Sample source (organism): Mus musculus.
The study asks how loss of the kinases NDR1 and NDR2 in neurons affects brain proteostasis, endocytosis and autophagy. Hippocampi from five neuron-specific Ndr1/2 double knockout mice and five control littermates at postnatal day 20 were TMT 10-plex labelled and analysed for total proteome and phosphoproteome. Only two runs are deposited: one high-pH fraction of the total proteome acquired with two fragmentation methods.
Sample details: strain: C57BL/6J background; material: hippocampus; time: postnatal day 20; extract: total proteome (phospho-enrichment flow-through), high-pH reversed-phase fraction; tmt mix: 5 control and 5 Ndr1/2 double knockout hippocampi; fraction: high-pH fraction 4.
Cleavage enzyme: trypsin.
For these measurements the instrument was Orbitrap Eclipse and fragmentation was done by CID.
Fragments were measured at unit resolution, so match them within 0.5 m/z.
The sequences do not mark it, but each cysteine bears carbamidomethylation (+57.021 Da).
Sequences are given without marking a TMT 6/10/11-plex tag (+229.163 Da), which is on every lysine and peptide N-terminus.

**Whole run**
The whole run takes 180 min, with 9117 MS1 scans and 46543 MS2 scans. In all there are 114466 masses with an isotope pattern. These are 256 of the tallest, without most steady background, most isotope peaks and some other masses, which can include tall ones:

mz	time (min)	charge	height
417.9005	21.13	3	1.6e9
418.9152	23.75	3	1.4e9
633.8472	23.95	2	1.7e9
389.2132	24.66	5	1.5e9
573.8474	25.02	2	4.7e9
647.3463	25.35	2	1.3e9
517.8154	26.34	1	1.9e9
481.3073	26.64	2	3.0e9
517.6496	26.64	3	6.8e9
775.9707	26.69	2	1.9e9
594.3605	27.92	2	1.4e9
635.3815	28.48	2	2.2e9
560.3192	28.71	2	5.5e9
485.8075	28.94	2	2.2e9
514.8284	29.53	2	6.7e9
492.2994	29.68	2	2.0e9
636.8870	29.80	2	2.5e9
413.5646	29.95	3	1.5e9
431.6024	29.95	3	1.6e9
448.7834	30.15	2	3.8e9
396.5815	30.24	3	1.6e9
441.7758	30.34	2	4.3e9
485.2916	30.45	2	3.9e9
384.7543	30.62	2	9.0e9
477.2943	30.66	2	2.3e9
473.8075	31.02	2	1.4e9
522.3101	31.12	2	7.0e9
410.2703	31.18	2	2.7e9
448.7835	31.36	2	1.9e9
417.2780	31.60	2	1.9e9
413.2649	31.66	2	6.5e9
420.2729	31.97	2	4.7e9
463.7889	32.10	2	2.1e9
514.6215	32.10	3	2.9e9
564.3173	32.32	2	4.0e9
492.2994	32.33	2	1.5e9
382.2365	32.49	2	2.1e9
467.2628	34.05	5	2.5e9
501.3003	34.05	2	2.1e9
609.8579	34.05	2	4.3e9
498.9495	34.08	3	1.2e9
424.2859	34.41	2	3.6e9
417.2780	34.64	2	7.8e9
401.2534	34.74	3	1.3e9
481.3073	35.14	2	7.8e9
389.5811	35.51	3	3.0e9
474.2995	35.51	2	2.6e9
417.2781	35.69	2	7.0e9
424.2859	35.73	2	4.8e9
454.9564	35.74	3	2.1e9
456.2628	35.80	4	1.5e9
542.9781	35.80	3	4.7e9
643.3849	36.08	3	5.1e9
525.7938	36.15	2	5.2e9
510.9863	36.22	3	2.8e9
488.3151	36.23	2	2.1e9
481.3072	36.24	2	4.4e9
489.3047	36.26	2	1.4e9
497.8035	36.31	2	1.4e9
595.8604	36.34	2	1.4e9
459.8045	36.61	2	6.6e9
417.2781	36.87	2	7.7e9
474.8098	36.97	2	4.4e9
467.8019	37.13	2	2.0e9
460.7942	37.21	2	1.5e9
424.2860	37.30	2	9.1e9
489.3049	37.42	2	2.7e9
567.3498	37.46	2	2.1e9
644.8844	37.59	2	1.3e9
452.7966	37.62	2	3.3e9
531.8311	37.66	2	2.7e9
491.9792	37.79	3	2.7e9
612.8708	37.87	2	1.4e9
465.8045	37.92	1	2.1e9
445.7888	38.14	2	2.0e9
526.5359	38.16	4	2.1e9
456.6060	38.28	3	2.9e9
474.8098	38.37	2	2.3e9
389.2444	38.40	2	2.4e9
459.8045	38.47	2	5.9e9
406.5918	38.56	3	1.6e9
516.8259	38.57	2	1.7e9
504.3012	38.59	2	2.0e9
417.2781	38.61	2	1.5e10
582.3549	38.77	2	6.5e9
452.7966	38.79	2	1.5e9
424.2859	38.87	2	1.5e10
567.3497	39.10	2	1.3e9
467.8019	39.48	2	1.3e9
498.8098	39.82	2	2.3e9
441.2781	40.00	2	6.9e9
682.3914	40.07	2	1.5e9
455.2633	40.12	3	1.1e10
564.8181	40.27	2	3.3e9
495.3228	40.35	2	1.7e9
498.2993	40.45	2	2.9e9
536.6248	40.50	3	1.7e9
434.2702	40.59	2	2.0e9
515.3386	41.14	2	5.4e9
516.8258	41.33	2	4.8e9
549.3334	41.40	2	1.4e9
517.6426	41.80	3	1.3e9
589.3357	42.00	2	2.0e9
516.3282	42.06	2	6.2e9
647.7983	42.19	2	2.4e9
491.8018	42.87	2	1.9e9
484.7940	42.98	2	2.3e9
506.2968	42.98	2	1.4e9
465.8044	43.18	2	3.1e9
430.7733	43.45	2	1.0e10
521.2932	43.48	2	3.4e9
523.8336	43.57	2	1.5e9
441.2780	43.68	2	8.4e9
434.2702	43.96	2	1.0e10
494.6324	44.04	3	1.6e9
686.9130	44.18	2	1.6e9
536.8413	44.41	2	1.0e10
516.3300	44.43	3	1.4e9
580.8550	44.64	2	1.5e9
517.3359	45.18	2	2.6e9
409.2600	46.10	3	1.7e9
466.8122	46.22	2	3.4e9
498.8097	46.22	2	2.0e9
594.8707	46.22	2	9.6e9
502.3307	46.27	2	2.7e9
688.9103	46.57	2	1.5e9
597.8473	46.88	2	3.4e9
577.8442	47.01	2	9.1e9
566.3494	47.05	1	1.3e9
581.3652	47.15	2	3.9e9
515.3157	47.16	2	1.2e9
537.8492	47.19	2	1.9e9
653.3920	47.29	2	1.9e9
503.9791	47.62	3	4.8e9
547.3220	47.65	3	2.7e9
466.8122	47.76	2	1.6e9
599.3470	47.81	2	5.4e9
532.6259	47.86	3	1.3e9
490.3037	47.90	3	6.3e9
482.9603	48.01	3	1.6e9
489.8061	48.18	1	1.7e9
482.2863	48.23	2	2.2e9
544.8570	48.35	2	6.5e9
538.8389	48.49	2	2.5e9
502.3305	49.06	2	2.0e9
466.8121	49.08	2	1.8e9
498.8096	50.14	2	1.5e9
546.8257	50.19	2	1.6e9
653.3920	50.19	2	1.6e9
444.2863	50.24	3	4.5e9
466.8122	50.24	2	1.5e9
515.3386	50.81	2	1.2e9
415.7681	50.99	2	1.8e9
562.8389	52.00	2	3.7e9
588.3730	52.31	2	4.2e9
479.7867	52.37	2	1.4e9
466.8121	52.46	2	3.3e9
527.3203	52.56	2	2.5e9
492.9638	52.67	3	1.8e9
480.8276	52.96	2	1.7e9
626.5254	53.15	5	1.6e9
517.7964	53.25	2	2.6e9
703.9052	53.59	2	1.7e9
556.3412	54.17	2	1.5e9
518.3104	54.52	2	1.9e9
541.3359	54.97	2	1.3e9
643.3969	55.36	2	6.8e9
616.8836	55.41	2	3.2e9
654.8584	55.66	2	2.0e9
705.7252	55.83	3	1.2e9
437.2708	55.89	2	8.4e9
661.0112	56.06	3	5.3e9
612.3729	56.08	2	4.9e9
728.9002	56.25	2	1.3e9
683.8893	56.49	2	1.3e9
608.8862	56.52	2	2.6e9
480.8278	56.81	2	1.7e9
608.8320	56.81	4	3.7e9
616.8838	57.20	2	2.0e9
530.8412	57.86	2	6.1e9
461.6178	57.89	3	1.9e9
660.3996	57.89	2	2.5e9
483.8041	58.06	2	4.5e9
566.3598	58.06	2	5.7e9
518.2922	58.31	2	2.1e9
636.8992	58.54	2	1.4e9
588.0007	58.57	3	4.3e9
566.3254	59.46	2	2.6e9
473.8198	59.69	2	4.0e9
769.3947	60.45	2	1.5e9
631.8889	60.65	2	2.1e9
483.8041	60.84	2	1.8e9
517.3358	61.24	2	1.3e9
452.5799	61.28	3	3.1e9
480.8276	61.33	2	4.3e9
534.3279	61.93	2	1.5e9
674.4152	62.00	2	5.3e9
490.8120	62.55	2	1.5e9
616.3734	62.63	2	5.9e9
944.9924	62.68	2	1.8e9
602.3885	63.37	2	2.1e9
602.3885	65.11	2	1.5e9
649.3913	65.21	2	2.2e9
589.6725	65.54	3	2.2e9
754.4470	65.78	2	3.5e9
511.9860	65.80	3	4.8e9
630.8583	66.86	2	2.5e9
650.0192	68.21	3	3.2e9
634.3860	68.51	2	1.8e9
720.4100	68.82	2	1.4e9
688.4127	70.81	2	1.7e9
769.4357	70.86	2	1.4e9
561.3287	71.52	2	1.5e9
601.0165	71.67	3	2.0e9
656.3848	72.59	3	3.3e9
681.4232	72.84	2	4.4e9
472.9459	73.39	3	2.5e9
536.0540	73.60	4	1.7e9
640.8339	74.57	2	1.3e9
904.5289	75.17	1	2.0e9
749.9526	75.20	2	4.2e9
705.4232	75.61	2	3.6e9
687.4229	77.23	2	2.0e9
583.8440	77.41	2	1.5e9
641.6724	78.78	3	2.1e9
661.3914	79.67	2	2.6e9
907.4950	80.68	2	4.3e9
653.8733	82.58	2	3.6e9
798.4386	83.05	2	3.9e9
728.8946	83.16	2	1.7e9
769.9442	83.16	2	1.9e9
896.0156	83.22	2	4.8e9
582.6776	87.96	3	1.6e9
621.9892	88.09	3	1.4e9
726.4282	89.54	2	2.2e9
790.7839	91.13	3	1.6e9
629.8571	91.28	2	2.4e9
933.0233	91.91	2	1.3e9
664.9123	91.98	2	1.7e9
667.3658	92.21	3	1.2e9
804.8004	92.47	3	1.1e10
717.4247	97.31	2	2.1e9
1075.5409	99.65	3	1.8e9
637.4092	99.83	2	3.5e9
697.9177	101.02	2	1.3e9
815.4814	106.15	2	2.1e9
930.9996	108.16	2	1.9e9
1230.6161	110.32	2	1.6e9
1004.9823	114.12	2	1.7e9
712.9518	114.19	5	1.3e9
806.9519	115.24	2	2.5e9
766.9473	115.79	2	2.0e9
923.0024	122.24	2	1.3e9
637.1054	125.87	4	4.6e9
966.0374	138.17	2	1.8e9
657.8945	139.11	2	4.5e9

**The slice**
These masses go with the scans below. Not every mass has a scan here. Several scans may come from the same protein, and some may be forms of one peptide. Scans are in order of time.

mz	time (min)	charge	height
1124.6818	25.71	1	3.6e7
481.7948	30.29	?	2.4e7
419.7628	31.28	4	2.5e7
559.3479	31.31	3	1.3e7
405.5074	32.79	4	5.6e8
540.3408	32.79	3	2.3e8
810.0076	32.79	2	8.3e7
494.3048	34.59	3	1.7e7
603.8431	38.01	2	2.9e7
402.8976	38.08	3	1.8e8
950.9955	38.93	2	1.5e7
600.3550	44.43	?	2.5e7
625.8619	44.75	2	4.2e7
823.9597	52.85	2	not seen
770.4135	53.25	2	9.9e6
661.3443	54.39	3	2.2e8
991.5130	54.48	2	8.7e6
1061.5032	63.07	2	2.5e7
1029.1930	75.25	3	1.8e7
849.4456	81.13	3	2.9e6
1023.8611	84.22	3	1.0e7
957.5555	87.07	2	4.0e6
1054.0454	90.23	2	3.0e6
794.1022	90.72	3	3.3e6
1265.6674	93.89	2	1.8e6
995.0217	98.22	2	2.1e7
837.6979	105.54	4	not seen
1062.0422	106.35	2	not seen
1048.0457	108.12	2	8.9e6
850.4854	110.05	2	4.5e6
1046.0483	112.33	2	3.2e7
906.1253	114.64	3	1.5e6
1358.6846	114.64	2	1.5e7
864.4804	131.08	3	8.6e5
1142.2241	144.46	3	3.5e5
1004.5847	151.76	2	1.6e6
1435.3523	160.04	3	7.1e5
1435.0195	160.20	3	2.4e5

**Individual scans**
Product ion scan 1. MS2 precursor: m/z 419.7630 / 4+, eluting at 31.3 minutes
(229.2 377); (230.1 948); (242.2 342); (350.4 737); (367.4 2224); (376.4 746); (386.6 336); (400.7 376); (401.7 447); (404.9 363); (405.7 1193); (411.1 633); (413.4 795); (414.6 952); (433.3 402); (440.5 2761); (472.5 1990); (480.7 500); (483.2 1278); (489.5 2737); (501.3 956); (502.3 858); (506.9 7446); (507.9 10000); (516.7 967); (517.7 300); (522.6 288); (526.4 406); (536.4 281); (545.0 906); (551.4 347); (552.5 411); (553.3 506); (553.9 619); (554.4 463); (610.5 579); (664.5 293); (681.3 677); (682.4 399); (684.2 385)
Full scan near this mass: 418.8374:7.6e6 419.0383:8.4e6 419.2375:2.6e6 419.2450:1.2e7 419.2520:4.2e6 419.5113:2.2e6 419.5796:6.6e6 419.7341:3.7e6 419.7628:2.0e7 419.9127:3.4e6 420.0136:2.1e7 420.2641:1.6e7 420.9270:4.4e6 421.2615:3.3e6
ID: ARIEEDKK [99%]
Fragment annotation:
  350.4 b4++
  367.4 y2++
  376.4 y1+
  405.7 b5-H2O++
  414.6 b5++
  472.5 b6++
  489.5 y4++
  545.0 y5-H2O++
  552.5 b3-H2O+
  553.9 y5++
  610.5 y6++

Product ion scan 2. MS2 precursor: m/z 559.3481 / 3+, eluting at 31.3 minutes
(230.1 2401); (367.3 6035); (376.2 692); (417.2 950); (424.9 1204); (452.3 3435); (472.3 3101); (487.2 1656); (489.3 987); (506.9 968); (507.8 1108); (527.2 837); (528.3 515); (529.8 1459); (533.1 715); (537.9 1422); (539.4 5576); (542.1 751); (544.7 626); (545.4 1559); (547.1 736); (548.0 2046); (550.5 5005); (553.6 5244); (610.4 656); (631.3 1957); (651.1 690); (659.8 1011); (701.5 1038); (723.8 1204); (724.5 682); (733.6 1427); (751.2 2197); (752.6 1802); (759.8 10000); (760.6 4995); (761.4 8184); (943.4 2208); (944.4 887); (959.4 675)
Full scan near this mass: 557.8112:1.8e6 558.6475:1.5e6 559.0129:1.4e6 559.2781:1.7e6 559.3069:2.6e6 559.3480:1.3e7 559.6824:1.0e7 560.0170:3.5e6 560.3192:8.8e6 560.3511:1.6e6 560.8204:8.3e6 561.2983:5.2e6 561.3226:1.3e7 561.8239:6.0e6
The same neutral mass as scan 1, in a different charge state and at about the same time. The peaks in common include scan 1's b6++, y1+, y2++, y4++ and y6++.
ID: ARIEEDKK [99%]
Fragment annotation:
  367.3 y2++
  376.2 y1+
  424.9 y3++
  472.3 b6++
  489.3 y4++
  544.7 y5-H2O++
  610.4 y6++
  651.1 b7++
  733.6 y2+
  943.4 b6+
  944.4 b6+ isotope

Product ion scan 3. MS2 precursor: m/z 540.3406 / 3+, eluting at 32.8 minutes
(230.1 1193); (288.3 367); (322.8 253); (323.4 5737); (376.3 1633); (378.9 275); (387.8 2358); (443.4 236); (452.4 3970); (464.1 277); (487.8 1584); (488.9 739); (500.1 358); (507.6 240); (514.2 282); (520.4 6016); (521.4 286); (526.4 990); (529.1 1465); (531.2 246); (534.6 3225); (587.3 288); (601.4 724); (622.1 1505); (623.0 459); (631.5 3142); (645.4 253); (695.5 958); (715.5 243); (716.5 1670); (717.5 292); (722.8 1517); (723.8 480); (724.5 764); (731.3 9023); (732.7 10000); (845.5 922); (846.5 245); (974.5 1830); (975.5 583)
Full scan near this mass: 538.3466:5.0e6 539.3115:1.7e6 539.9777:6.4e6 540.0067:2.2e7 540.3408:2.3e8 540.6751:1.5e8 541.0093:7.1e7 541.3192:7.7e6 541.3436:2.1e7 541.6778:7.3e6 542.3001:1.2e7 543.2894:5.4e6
ID: KEEELRK [85%]; alternatively KEEEIRK [10%]
Fragment annotation for the first candidate:
  323.4 y3++
  376.3 y1+
  378.9 y4-H2O++
  387.8 y4++
  443.4 y5-H2O++
  452.4 y5++
  487.8 b4++
  534.6 precursor-H2O+++
  587.3 b1+
  622.1 b6++
  645.4 y3+
  716.5 b2+
  717.5 b2+ isotope
  845.5 b3+
  846.5 b3+ isotope
  974.5 b4+
  975.5 b4+ isotope

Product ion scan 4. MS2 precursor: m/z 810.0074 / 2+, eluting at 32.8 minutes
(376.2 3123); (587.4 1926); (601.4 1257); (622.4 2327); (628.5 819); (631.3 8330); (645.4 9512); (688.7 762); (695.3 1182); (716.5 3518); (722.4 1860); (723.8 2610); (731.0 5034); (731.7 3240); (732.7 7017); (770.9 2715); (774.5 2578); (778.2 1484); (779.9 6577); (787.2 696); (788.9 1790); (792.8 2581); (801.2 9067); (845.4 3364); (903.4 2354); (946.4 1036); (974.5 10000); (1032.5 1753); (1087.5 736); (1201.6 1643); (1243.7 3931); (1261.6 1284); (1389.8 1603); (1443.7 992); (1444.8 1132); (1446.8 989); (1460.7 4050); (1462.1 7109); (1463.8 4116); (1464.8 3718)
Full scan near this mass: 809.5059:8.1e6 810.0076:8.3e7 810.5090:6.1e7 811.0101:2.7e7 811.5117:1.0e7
Same neutral mass as scan 3, at another charge and at about the same time. Shared peaks include scan 3's b1+, b2+, b3+, b4+, b6++, y1+ and y3+.
ID: KEEELRK [85%]; alternatively KEEEIRK [10%]
Fragment annotation for the first candidate:
  376.2 y1+
  587.4 b1+
  622.4 b6++
  628.5 y3-NH3+
  645.4 y3+
  688.7 a2+
  716.5 b2+
  774.5 y4+
  801.2 precursor-H2O++
  845.4 b3+
  903.4 y5+
  974.5 b4+
  1032.5 y6+
  1087.5 b5+
  1243.7 b6+

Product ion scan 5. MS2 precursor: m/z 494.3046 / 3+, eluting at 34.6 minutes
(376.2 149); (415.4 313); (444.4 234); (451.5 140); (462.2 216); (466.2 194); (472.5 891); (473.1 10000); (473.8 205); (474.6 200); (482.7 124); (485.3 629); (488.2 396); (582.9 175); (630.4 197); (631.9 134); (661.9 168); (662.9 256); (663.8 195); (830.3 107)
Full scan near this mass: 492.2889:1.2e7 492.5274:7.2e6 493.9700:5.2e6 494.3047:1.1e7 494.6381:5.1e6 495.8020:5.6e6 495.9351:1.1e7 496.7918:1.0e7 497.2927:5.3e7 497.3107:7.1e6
ID: unassigned

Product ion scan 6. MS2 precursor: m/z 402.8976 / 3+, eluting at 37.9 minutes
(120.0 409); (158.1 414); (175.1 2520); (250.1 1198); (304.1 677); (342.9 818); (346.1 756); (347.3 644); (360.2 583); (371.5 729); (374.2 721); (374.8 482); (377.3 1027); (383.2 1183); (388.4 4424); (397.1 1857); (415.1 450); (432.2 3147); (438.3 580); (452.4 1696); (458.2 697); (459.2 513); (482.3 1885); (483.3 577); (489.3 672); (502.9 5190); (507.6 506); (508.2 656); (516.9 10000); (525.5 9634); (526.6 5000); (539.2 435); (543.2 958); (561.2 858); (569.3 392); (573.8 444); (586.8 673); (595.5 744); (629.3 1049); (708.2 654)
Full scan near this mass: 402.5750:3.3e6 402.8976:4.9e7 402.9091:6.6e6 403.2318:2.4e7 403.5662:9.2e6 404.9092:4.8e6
ID: LRFEQER [99%]
Fragment annotation:
  120.0 immonium F
  158.1 y1-NH3+
  175.1 y1+
  250.1 b2++
  304.1 y2+
  388.4 b4++
  397.1 precursor-H2O+++
  415.1 y3-NH3+
  432.2 y3+
  452.4 b5++
  482.3 b2-NH3+
  483.3 b2-NH3+ isotope
  516.9 b6++
  543.2 y4-H2O+
  561.2 y4+
  629.3 b3-NH3+
  708.2 y5+

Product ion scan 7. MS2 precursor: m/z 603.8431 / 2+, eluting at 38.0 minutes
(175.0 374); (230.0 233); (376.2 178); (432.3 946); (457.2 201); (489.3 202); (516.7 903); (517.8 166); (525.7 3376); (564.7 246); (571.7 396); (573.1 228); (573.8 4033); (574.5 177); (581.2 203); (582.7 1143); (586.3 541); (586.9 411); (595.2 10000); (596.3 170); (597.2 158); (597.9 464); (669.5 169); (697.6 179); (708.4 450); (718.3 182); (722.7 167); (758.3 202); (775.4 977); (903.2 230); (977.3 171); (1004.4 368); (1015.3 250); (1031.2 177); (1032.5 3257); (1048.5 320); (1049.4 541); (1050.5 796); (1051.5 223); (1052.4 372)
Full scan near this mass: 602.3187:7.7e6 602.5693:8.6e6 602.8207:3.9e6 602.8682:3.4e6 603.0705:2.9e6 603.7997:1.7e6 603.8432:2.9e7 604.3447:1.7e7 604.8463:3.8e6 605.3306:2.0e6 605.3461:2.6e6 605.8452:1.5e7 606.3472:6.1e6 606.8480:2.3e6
The same neutral mass as scan 6, at another charge and at about the same time. Shared peaks include that scan's b6++, y1+, y3+ and y5+.
ID: LRFEQER [90%]
Fragment annotation:
  175.0 y1+
  432.3 y3+
  516.7 b6++
  595.2 precursor-H2O++
  708.4 y5+
  758.3 b4-NH3+
  775.4 b4+
  1004.4 a6+
  1032.5 b6+

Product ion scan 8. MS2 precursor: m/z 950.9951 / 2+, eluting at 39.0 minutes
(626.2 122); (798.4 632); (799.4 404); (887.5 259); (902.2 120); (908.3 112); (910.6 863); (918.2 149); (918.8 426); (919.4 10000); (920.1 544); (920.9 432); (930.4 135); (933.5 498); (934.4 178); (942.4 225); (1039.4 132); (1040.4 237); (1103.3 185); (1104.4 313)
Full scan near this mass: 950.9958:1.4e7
ID: SIRPDNM[Oxidation]SEYSK [60%]; alternatively something else [40%]
Fragment annotation:
  626.2 y3+
  798.4 b5+
  799.4 b5+ isotope

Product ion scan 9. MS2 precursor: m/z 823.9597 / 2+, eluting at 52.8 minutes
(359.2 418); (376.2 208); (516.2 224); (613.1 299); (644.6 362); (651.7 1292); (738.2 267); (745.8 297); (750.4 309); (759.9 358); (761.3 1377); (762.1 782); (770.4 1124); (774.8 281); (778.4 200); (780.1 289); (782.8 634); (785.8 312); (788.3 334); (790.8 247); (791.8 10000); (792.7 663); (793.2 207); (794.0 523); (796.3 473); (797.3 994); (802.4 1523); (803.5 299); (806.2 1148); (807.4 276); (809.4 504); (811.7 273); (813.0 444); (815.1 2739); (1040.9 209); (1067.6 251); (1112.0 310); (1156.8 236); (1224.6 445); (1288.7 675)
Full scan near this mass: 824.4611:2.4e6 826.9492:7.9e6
ID: EPSTGPVAVM[Oxidation]GK [90%]
Fragment annotation:
  376.2 y1+
  750.4 y5+
  770.4 a6+
  815.1 precursor-H2O++
  1067.6 b9+
  1288.7 y11+

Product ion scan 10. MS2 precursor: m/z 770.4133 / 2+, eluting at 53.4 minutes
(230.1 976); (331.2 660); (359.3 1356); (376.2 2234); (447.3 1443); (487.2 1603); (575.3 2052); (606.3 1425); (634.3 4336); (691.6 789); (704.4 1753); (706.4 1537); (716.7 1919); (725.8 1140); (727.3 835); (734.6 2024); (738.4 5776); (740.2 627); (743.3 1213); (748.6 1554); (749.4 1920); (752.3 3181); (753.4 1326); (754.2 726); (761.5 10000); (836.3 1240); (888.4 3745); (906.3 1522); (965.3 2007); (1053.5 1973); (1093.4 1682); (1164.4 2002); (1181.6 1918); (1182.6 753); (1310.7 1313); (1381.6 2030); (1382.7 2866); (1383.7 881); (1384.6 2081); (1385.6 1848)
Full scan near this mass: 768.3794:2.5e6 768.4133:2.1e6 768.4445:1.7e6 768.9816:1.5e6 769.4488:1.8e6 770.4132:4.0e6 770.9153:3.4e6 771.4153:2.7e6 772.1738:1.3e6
ID: EQFW[Oxidation]EQAK [90%]
Fragment annotation:
  331.2 a1+
  359.3 b1+
  376.2 y1+
  447.3 y2+
  487.2 b2+
  575.3 y3+
  606.3 a3+
  634.3 b3+
  704.4 y4+
  761.5 precursor-H2O++
  836.3 b4+
  888.4 y5-H2O+
  965.3 b5+
  1053.5 y6+
  1093.4 b6+
  1164.4 b7+
  1181.6 y7+
  1182.6 y7+ isotope

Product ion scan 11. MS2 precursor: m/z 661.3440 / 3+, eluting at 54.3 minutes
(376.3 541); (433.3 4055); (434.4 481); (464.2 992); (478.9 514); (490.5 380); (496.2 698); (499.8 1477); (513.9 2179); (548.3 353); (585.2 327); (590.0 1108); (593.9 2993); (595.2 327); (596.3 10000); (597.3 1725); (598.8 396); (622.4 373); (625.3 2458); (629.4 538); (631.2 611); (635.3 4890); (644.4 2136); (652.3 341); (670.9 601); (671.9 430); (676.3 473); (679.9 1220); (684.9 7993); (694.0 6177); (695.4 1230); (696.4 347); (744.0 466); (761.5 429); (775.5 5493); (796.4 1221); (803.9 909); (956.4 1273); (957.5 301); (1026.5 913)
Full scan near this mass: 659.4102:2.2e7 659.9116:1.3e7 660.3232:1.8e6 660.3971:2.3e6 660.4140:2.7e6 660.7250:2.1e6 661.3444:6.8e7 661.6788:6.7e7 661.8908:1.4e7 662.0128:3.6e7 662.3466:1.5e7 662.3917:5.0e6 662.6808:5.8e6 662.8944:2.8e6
ID: EHYPNGVCTVYGK [99%]
Fragment annotation:
  376.3 y1+
  433.3 y2+
  434.4 y2+ isotope
  464.2 b6++
  478.9 y6++
  496.2 b2+
  513.9 b7++
  593.9 b8++
  596.3 y3+
  597.3 y3+ isotope
  631.2 a3+
  635.3 b9-H2O++
  644.4 b9++
  684.9 b10-H2O++
  694.0 b10++
  695.4 y4+
  696.4 y4+ isotope
  744.0 y11++
  775.5 b11++
  796.4 y5+
  803.9 b12++
  956.4 y6+
  957.5 y6+ isotope
  1026.5 b7+

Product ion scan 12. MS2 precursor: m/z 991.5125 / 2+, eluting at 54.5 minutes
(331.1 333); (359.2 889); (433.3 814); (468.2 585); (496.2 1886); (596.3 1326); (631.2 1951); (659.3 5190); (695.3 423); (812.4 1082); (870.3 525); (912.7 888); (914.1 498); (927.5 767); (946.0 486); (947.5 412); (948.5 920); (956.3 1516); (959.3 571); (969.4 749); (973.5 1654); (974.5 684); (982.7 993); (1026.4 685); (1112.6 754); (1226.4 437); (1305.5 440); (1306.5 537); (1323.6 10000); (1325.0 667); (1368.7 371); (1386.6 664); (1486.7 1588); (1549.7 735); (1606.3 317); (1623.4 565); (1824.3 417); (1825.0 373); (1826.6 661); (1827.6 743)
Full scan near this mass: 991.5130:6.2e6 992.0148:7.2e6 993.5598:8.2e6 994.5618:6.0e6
Same neutral mass as scan 11, in a different charge state and at about the same time. Recurring here: that scan's b2+, b7+, y2+, y3+, y4+ and y6+.
ID: EHYPNGVCTVYGK [99%]
Fragment annotation:
  331.1 a1+
  359.2 b1+ or y1-NH3+
  433.3 y2+
  468.2 a2+
  496.2 b2+
  596.3 y3+
  631.2 a3+
  659.3 b3+
  695.3 y4+
  812.4 y12++
  870.3 b5+
  927.5 b6+
  956.3 y6+
  982.7 precursor-H2O++
  1026.4 b7+
  1112.6 y8+
  1305.5 y10-H2O+
  1323.6 y10+
  1368.7 b10-H2O+
  1386.6 b10+
  1486.7 y11+
  1549.7 b11+

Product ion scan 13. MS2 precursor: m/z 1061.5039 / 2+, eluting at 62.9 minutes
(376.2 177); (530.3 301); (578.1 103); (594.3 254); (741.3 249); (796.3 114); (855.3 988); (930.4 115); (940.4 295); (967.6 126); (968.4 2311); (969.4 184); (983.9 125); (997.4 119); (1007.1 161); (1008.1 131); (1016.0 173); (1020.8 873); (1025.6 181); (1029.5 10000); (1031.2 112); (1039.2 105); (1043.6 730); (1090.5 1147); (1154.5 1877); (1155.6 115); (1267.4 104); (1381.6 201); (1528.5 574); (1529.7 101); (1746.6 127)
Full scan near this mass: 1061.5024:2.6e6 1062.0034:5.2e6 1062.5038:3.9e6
ID: CTSYNIPCTSDM[Oxidation]AK [99%]
Fragment annotation:
  376.2 y1+
  594.3 y3+
  741.3 b4+
  796.3 y5+
  855.3 b5+
  940.4 a6+
  968.4 b6+
  969.4 b6+ isotope
  1154.5 y8+
  1155.6 y8+ isotope
  1381.6 y10+
  1528.5 b11+
  1529.7 b11+ isotope

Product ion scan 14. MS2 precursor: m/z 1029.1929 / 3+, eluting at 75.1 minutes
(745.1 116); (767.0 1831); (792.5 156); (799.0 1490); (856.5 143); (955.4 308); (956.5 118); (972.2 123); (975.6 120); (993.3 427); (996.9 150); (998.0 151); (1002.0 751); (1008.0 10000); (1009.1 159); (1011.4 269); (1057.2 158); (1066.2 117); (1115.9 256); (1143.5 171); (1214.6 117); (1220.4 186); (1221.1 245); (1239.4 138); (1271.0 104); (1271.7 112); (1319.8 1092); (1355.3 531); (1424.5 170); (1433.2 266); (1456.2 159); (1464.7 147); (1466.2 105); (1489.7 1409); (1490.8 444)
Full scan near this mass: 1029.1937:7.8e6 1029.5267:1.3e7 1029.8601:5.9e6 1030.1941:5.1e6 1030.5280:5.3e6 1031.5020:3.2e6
ID: M[Oxidation]APTPIPTRSPSDSSTASTPIAEQIER [90%]
Fragment annotation:
  799.0 b13++
  955.4 y8+
  956.5 y8+ isotope
  1008.0 y19-NH3++ or y19-H2O++
  1115.9 y21++
  1221.1 y23++
  1319.8 y25++
  1355.3 y26++
  1489.7 y14+
  1490.8 y14+ isotope

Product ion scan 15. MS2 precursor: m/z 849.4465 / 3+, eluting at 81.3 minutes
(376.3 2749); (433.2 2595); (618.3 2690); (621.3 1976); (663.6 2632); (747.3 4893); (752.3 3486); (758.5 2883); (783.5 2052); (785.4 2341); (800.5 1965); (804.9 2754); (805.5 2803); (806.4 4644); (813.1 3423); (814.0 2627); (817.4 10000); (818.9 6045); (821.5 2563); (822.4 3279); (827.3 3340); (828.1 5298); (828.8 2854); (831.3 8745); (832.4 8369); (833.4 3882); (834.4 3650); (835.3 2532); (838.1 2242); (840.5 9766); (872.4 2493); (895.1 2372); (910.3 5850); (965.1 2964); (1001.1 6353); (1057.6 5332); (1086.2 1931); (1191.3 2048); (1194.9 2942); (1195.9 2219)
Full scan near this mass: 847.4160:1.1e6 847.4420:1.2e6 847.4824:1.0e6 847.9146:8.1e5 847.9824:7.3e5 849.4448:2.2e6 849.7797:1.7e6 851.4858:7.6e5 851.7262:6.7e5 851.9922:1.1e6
ID: no reliable match

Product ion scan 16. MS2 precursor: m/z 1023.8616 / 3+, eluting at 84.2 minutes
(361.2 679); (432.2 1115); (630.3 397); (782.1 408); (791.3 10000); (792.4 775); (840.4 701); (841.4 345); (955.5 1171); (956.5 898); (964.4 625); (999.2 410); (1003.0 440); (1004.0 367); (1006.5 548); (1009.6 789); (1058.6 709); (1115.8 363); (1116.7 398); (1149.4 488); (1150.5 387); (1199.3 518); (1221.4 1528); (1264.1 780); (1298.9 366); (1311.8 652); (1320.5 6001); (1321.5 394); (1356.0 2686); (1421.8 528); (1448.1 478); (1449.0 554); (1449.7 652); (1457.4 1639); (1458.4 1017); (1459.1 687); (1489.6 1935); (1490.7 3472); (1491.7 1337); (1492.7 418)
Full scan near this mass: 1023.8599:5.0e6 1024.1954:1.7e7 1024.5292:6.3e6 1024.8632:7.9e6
Compared with scan 14, this peptide measures about 15.99 Da lighter. Shared peaks include that scan's y8+, y14+ and y21++. Shifted by that mass, divided by the ion's charge: scan 14's b13++ to 791.3.
ID: MAPTPIPTRSPSDSSTASTPIAEQIER [90%]
Fragment annotation:
  361.2 b1+
  432.2 b2+
  630.3 b4+
  791.3 b13++
  955.5 y8+
  956.5 y8+ isotope
  1115.8 y21++
  1448.1 b26++
  1489.6 y14+

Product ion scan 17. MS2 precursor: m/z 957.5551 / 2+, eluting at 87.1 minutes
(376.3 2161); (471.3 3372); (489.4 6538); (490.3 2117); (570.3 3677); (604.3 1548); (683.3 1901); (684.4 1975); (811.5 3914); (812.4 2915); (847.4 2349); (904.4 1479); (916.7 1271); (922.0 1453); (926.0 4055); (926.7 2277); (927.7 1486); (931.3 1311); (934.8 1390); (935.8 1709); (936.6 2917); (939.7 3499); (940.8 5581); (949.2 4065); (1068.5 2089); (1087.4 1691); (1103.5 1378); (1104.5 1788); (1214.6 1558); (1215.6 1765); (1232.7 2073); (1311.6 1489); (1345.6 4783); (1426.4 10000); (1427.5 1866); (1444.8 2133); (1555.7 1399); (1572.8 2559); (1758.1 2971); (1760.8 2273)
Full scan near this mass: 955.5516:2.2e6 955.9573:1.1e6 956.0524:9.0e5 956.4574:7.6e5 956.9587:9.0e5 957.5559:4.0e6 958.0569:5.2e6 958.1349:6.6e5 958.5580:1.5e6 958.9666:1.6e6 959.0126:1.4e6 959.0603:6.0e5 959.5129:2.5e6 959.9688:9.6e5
ID: IQVLQQQNEDLK [99%]
Fragment annotation:
  376.3 y1+
  471.3 b2+
  489.4 y2+
  490.3 y2+ isotope
  570.3 b3+
  604.3 y3+
  683.3 b4+
  811.5 b5+
  847.4 y5+
  939.7 b6+
  1103.5 y7+
  1214.6 y8-NH3+

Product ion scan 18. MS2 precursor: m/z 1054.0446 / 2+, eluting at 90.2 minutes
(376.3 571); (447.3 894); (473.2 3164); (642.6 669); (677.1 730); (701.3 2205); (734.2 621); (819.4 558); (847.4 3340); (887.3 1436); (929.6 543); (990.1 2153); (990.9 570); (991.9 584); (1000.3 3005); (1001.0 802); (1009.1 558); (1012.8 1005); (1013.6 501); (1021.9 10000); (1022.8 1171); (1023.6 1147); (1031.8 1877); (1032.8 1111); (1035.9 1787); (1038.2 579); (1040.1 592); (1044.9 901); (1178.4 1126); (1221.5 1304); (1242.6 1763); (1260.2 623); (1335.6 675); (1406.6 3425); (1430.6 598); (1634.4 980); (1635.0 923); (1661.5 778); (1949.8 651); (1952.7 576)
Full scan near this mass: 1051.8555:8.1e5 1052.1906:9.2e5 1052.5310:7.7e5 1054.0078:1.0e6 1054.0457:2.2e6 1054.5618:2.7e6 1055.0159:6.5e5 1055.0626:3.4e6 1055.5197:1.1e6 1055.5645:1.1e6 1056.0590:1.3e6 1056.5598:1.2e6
ID: GFNEGLW[Oxidation]EIDNNPK [75%]; alternatively something else [25%]
Fragment annotation:
  376.3 y1+
  473.2 y2+
  677.1 b4+
  701.3 y4+
  734.2 b5+
  819.4 a6+
  847.4 b6+
  929.6 y6+
  1044.9 precursor-H2O++
  1178.4 b8+
  1242.6 y8-H2O+
  1406.6 b10+
  1430.6 y10+
  1634.4 b12+

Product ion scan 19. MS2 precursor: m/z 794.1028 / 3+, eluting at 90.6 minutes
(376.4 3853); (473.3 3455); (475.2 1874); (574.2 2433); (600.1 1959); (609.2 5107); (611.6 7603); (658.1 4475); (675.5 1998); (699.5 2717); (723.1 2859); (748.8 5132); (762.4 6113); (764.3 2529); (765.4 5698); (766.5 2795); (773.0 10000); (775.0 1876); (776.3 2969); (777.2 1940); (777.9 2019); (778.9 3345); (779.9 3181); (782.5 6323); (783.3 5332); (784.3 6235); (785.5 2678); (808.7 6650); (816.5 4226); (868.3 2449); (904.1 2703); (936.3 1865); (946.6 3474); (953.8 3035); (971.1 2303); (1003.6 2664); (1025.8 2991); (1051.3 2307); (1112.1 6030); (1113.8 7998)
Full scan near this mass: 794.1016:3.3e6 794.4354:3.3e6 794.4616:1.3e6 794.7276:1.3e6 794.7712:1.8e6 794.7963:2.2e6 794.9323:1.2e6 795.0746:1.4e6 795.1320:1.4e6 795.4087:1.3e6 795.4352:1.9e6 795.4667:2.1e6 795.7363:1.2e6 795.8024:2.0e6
ID: TATALEMPDRENTFVVK [98%]
Fragment annotation:
  376.4 y1+
  475.2 y2+
  574.2 b4+ or y3+
  611.6 y8++
  723.1 b11++
  816.5 b6+
  904.1 y13++ or b14++
  953.8 b15++
  1025.8 y16++

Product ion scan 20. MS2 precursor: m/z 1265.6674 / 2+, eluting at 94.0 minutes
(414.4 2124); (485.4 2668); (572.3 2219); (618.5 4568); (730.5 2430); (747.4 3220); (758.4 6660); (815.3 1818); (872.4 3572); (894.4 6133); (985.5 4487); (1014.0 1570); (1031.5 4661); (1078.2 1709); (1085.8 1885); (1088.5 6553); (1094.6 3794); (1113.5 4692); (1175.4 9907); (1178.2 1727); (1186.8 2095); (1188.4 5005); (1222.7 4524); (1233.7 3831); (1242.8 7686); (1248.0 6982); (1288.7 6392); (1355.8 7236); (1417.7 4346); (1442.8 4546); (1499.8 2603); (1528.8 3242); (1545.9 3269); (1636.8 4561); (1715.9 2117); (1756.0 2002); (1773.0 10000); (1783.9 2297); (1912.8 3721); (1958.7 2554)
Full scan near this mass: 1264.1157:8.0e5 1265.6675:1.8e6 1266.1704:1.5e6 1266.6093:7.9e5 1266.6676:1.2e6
ID: LAASGEGGLQELSGHFENQK [99%]
Fragment annotation:
  414.4 b2+
  485.4 b3+
  572.3 b4+
  618.5 y3+
  747.4 y4+
  758.4 b6+
  815.3 b7+
  872.4 b8+
  894.4 y5+
  985.5 b9+
  1014.0 b18++
  1031.5 y6+
  1078.2 b19++
  1085.8 y19-H2O++
  1088.5 y7+
  1094.6 y19++
  1113.5 b10+
  1175.4 y8+
  1288.7 y9+
  1355.8 b12+
  1417.7 y10+
  1442.8 b13+
  1499.8 b14+
  1545.9 y11+
  1636.8 b15+
  1715.9 y13+
  1773.0 y14+
  1783.9 b16+

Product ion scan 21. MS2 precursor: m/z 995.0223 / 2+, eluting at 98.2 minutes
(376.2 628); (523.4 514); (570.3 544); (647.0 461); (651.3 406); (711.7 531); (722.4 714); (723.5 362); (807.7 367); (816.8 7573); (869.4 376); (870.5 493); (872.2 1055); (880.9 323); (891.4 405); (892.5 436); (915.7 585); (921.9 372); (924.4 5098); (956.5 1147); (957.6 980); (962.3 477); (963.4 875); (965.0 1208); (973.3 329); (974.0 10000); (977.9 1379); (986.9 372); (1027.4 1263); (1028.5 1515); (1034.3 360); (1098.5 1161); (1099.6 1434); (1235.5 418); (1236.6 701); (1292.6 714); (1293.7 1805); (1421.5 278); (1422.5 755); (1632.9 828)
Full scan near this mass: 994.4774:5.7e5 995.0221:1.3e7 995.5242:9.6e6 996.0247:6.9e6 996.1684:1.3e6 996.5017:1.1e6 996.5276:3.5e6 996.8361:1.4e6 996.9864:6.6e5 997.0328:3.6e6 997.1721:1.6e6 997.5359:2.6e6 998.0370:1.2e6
ID: unidentified

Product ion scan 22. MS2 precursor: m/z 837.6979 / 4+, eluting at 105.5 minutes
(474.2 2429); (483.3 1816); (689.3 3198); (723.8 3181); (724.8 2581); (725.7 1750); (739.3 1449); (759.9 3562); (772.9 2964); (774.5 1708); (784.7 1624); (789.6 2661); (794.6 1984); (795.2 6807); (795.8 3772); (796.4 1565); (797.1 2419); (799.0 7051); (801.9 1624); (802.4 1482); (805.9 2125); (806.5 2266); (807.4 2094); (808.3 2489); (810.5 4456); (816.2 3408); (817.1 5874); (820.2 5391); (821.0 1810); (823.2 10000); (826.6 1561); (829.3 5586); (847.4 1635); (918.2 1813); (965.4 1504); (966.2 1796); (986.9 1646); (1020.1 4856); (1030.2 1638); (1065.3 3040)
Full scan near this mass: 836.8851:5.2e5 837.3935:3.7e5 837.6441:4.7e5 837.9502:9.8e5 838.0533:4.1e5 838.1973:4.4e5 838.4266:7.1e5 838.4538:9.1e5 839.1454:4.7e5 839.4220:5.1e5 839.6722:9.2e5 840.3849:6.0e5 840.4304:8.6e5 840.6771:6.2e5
ID: KSESEVEEAAAIIAQRPDNPREFFR [90%]
Fragment annotation:
  483.3 y7++
  689.3 b8++
  759.9 b10++
  795.2 b18+++ or b11++
  820.2 y21+++
  823.2 y13++
  965.4 y7+
  986.9 y17++

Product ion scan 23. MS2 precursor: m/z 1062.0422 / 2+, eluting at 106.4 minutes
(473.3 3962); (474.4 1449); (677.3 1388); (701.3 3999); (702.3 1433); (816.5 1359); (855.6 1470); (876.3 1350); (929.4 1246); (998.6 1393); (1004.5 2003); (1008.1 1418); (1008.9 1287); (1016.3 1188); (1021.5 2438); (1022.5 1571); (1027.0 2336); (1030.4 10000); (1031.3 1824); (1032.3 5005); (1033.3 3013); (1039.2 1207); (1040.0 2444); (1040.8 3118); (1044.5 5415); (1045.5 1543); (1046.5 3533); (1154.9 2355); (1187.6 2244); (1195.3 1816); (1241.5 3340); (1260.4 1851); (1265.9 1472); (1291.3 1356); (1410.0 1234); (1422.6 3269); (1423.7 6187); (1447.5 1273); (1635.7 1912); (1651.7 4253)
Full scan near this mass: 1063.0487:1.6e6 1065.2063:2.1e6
ID: GFNEGLW[Dioxidation]EIDNNPK [25%]; alternatively something else [75%]
Fragment annotation:
  473.3 y2+
  474.4 y2+ isotope
  677.3 b4+
  701.3 y4+
  702.3 y4+ isotope
  816.5 y5+
  929.4 y6+
  1422.6 b10+

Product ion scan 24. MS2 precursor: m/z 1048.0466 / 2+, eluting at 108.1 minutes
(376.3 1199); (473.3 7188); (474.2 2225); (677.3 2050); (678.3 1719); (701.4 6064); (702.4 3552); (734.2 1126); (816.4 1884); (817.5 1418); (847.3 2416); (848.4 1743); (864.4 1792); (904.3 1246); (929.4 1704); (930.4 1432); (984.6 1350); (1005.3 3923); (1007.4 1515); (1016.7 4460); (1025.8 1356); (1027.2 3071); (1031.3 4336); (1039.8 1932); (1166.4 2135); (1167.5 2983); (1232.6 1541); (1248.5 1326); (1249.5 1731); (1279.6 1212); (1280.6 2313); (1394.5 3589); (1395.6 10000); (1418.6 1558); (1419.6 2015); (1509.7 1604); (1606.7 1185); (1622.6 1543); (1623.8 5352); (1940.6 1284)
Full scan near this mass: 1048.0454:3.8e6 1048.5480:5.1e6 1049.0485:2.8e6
ID: GFNEGLW[Trp->Kynurenin]EIDNNPK [90%]
Fragment annotation:
  376.3 y1+
  473.3 y2+
  474.2 y2+ isotope
  677.3 b4+
  701.4 y4+
  702.4 y4+ isotope
  734.2 b5+
  816.4 y5+
  847.3 b6+
  929.4 y6+
  1166.4 b8+
  1248.5 y8+
  1279.6 b9+
  1394.5 b10+
  1418.6 y10+
  1622.6 b12+

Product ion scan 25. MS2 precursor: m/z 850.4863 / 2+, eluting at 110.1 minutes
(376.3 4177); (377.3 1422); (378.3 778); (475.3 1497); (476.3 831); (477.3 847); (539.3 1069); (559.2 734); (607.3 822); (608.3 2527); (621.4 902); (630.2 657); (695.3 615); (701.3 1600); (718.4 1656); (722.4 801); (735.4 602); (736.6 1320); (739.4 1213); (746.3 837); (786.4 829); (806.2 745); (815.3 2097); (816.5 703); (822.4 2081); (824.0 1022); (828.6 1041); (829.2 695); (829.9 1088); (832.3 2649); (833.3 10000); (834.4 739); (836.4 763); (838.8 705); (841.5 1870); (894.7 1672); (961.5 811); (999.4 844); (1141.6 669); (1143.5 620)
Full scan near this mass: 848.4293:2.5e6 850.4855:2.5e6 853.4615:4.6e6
ID: EAEAAFLTVYK [99%]
Fragment annotation:
  376.3 y1+
  377.3 y1+ isotope
  539.3 y2+
  559.2 b3+
  621.4 y3-NH3+
  630.2 b4+
  701.3 b5+
  722.4 y4-NH3+
  739.4 y4+
  841.5 precursor-H2O++
  961.5 b7+
  999.4 y6+
  1141.6 y8+
  1143.5 b9-H2O+

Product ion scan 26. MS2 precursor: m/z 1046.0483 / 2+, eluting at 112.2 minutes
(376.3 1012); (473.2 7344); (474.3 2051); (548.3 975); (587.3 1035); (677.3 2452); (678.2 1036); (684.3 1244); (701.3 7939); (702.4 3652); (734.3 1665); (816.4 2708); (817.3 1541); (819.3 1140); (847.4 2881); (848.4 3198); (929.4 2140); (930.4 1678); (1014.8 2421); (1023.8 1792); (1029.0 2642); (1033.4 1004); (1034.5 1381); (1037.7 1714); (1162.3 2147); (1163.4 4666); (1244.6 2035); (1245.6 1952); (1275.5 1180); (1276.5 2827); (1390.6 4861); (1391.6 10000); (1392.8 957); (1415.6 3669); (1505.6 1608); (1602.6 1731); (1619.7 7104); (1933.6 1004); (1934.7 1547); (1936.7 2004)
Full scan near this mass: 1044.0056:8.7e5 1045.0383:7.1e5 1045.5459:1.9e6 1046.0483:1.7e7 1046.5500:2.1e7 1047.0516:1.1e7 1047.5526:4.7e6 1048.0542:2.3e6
Relative to scan 24, this peptide measures about 4.00 Da lighter. The peaks in common include that scan's b4+, b5+, b6+, y1+, y2+, y4+, y5+ and y6+. Shifted by that mass: that scan's b9+ to 1275.5, b10+ to 1390.6, y8+ to 1244.6.
ID: GFNEGLWEIDNNPK [99%]
Fragment annotation:
  376.3 y1+
  473.2 y2+
  474.3 y2+ isotope
  548.3 b3+
  587.3 y3+
  677.3 b4+
  678.2 b4+ isotope
  684.3 y4-NH3+
  701.3 y4+
  702.4 y4+ isotope
  734.3 b5+
  816.4 y5+
  817.3 y5+ isotope
  819.3 a6+
  847.4 b6+
  929.4 y6+
  1033.4 b7+
  1037.7 precursor-NH3++
  1244.6 y8+
  1245.6 y8+ isotope
  1275.5 b9+
  1390.6 b10+

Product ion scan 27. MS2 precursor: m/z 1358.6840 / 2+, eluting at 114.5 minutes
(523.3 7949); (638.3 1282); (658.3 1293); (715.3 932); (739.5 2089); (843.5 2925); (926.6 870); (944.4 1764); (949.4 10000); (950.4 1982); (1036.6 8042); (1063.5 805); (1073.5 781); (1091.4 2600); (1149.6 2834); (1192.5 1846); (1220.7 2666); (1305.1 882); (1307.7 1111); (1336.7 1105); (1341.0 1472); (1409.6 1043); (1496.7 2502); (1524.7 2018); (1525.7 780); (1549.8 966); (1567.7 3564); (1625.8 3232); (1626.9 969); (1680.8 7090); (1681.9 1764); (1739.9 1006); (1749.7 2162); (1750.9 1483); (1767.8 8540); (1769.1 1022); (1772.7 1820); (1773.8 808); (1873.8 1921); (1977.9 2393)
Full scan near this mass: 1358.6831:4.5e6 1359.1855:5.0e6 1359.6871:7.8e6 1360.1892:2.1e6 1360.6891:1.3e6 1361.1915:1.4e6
ID: GENQGQTFTCGSALSPITDFK [99%]
Fragment annotation:
  523.3 y2+
  638.3 y3+
  658.3 b4+
  715.3 b5+
  739.5 y4+
  843.5 b6+
  944.4 b7+
  949.4 y6+
  950.4 y6+ isotope
  1036.6 y7+
  1063.5 a8+
  1073.5 b8-H2O+
  1091.4 b8+
  1149.6 y8+
  1192.5 b9+
  1220.7 y9+
  1307.7 y10+
  1409.6 b11+
  1496.7 b12+
  1524.7 y12+
  1525.7 y12+ isotope
  1549.8 b13-H2O+
  1567.7 b13+
  1625.8 y13+
  1626.9 y13+ isotope
  1680.8 b14+
  1681.9 b14+ isotope
  1749.7 b15-H2O+
  1750.9 b15-H2O+ isotope
  1767.8 b15+
  1772.7 y14+
  1773.8 y14+ isotope
  1873.8 y15+
  1977.9 b17+

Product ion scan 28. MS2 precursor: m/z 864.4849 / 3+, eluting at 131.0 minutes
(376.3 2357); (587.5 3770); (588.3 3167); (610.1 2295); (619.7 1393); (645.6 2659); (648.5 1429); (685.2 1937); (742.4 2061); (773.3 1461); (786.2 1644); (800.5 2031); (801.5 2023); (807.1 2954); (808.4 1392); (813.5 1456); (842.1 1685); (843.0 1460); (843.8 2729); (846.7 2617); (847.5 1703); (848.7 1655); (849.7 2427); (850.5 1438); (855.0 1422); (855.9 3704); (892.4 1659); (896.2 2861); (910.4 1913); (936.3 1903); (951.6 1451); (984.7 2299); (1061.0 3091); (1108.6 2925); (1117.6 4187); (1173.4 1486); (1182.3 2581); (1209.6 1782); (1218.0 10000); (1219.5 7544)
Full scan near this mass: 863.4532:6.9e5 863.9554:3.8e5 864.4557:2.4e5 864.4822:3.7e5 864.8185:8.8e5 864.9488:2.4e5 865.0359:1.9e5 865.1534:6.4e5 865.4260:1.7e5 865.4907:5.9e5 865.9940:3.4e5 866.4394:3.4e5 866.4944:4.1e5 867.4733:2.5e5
ID: ELSIELANIRDEVAFNTAK [90%]
Fragment annotation:
  376.3 y1+
  685.2 b10++
  742.4 b11++
  807.1 b12++
  892.4 b14++
  896.2 y14++
  951.6 y15-H2O++
  1061.0 y17++
  1108.6 y8+ or b18++
  1117.6 y18++

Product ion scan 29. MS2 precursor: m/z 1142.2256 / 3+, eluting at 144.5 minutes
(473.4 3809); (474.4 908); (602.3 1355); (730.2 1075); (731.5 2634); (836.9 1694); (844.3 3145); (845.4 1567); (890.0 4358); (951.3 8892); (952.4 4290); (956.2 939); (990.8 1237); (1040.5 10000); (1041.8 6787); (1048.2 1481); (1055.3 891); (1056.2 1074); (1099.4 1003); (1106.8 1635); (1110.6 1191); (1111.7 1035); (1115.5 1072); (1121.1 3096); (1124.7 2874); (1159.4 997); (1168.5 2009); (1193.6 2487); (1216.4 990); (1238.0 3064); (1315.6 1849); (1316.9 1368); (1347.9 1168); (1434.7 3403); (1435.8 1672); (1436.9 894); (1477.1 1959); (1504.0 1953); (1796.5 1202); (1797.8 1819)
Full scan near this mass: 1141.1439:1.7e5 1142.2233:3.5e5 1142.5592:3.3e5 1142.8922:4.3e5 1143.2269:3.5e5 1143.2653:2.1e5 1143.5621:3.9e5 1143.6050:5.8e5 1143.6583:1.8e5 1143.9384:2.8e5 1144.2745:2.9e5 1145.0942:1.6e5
ID: none found

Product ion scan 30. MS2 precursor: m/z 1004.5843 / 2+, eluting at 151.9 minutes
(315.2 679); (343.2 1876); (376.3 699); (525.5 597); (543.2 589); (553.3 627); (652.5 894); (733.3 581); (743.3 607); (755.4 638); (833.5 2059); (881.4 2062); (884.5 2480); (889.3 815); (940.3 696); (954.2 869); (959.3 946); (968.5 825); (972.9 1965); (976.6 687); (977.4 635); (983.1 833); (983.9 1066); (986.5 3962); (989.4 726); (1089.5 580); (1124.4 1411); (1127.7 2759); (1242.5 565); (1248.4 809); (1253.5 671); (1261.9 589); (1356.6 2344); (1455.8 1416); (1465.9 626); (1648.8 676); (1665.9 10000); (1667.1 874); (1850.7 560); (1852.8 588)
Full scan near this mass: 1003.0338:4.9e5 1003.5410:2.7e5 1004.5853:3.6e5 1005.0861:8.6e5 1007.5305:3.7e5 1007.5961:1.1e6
ID: LPIVNDQDELVAIIAR [99%]
Fragment annotation:
  315.2 a1+
  343.2 b1+
  543.2 y5+
  553.3 b3+
  652.5 b4+
  755.4 y7+
  833.5 y15++
  881.4 b6+
  884.5 y8+
  1124.4 b8+
  1127.7 y10+
  1253.5 b9+
  1356.6 y12+
  1455.8 y13+
  1465.9 b11+
  1648.8 y15-NH3+
  1665.9 y15+

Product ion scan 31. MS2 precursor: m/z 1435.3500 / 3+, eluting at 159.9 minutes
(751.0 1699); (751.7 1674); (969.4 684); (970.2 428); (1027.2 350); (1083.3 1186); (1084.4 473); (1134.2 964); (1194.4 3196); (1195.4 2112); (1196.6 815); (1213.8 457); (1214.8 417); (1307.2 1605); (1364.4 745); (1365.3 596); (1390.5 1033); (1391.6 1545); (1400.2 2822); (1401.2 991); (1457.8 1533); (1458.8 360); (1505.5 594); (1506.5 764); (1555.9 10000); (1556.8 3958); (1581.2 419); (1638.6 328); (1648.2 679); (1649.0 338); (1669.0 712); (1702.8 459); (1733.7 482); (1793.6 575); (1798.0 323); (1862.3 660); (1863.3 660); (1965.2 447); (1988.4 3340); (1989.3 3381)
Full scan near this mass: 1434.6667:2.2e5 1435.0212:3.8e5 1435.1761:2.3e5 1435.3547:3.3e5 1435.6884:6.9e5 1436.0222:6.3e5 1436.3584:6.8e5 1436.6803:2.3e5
ID: VPPPVFYN[Deamidated]KPPEIDITCWDADPVPEEEEGFEGGD [55%]; alternatively something else [45%]
Fragment annotation:
  1027.2 b14++
  1134.2 b16++
  1194.4 y11+
  1195.4 y11+ isotope
  1307.2 b18++
  1390.5 y13+
  1391.6 b20-H2O++ or b20-NH3++
  1400.2 b20++
  1457.8 b21++
  1505.5 y14+
  1506.5 b22++
  1555.9 b23++
  1638.6 y27++
  1669.0 b25++
  1733.7 b26++
  1793.6 y29++
  1798.0 b27++
  1862.3 b28++
  1988.4 y33++

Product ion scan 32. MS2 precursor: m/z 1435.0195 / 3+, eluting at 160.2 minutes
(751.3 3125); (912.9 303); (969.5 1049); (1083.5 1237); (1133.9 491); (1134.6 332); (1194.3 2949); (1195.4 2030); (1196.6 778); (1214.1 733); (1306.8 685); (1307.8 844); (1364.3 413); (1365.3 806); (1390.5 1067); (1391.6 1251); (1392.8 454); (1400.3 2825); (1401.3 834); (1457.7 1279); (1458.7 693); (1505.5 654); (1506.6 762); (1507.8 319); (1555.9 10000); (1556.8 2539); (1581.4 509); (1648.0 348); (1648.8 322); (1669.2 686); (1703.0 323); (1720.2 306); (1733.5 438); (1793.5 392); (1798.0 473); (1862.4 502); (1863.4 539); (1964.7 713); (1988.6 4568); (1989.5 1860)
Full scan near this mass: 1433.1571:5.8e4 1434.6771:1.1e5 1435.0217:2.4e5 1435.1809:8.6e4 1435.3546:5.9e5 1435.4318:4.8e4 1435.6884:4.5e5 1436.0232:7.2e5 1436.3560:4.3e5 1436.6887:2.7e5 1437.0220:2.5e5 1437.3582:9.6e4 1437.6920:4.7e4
ID: VPPPVFYNKPPEIDITCWDADPVPEEEEGFEGGD [90%]
Fragment annotation:
  751.3 b9++
  969.5 b13++
  1083.5 b15++
  1133.9 b16++
  1194.3 y11+
  1195.4 y11+ isotope
  1214.1 b17++
  1306.8 b18++
  1364.3 b19++
  1390.5 y13+
  1457.7 b21++
  1505.5 y14+
  1506.6 y14+ isotope
  1862.4 b28++

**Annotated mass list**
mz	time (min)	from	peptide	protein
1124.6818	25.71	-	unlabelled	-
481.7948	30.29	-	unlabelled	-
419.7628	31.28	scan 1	ARIEEDKK	Hdac2
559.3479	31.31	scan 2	ARIEEDKK	Hdac2
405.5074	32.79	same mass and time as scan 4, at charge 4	KEEELRK	Dbn1 (or a close relative)
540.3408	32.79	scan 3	KEEELRK	Dbn1 (or a close relative)
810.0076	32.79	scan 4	KEEELRK	Dbn1 (or a close relative)
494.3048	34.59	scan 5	unlabelled	-
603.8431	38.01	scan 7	LRFEQER	Dbn1 (or a close relative)
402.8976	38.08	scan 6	LRFEQER	Dbn1 (or a close relative)
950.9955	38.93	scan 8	SIRPDNM[Oxidation]SEYSK (uncertain)	Hdac2 (or a close relative), if the peptide is right
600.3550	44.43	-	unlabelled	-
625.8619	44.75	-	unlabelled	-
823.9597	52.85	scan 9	EPSTGPVAVM[Oxidation]GK	Dnajb5
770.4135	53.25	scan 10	EQFW[Oxidation]EQAK	Dbn1
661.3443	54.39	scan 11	EHYPNGVCTVYGK	Capza2
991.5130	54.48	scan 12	EHYPNGVCTVYGK	Capza2
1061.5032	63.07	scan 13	CTSYNIPCTSDM[Oxidation]AK	Sec24c
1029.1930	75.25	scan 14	M[Oxidation]APTPIPTRSPSDSSTASTPIAEQIER	Dbn1
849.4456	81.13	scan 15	unlabelled	-
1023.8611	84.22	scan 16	MAPTPIPTRSPSDSSTASTPIAEQIER	Dbn1
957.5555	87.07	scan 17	IQVLQQQNEDLK	Mtus2
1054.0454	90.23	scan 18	GFNEGLW[Oxidation]EIDNNPK (uncertain)	Psip1, if the peptide is right
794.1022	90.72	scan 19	TATALEMPDRENTFVVK	Sh2b1
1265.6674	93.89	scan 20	LAASGEGGLQELSGHFENQK	Dbn1
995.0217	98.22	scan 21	unlabelled	-
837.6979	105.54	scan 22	KSESEVEEAAAIIAQRPDNPREFFR	Dbn1
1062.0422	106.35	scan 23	GFNEGLW[Dioxidation]EIDNNPK (only a guess)	Psip1, if the peptide is right
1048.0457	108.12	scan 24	GFNEGLW[Trp->Kynurenin]EIDNNPK	Psip1
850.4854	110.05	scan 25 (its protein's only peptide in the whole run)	EAEAAFLTVYK	Cux1 (rests on one peptide)
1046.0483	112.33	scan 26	GFNEGLWEIDNNPK	Psip1
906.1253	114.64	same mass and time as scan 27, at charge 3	GENQGQTFTCGSALSPITDFK	Dpp6
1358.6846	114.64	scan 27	GENQGQTFTCGSALSPITDFK	Dpp6
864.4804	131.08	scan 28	ELSIELANIRDEVAFNTAK	Mtus2
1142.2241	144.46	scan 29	unlabelled	-
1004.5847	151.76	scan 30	LPIVNDQDELVAIIAR	Impdh1
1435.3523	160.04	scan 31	VPPPVFYN[Deamidated]KPPEIDITCWDADPVPEEEEGFEGGD (uncertain)	Dbn1, if the peptide is right
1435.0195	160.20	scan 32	VPPPVFYNKPPEIDITCWDADPVPEEEEGFEGGD	Dbn1

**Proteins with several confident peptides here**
- Scans 3, 4, 6, 7, 10, 14, 16, 20, 22 and 32: 7 peptides of Drebrin (Dbn1, Q9QXS6). These scans cover residues 43-62, 178-192, 204-210, 271-295, 376-402 and 673-706 of its 706 residues. 2 of the peptides could also come from a close relative. Scan 31 may belong here too.
- Scans 17 and 28: 2 peptides of Microtubule-associated tumor suppressor candidate 2 homolog (Mtus2, Q3UHD3). These scans cover residues 1033-1051 and 1261-1272 of its 1353 residues.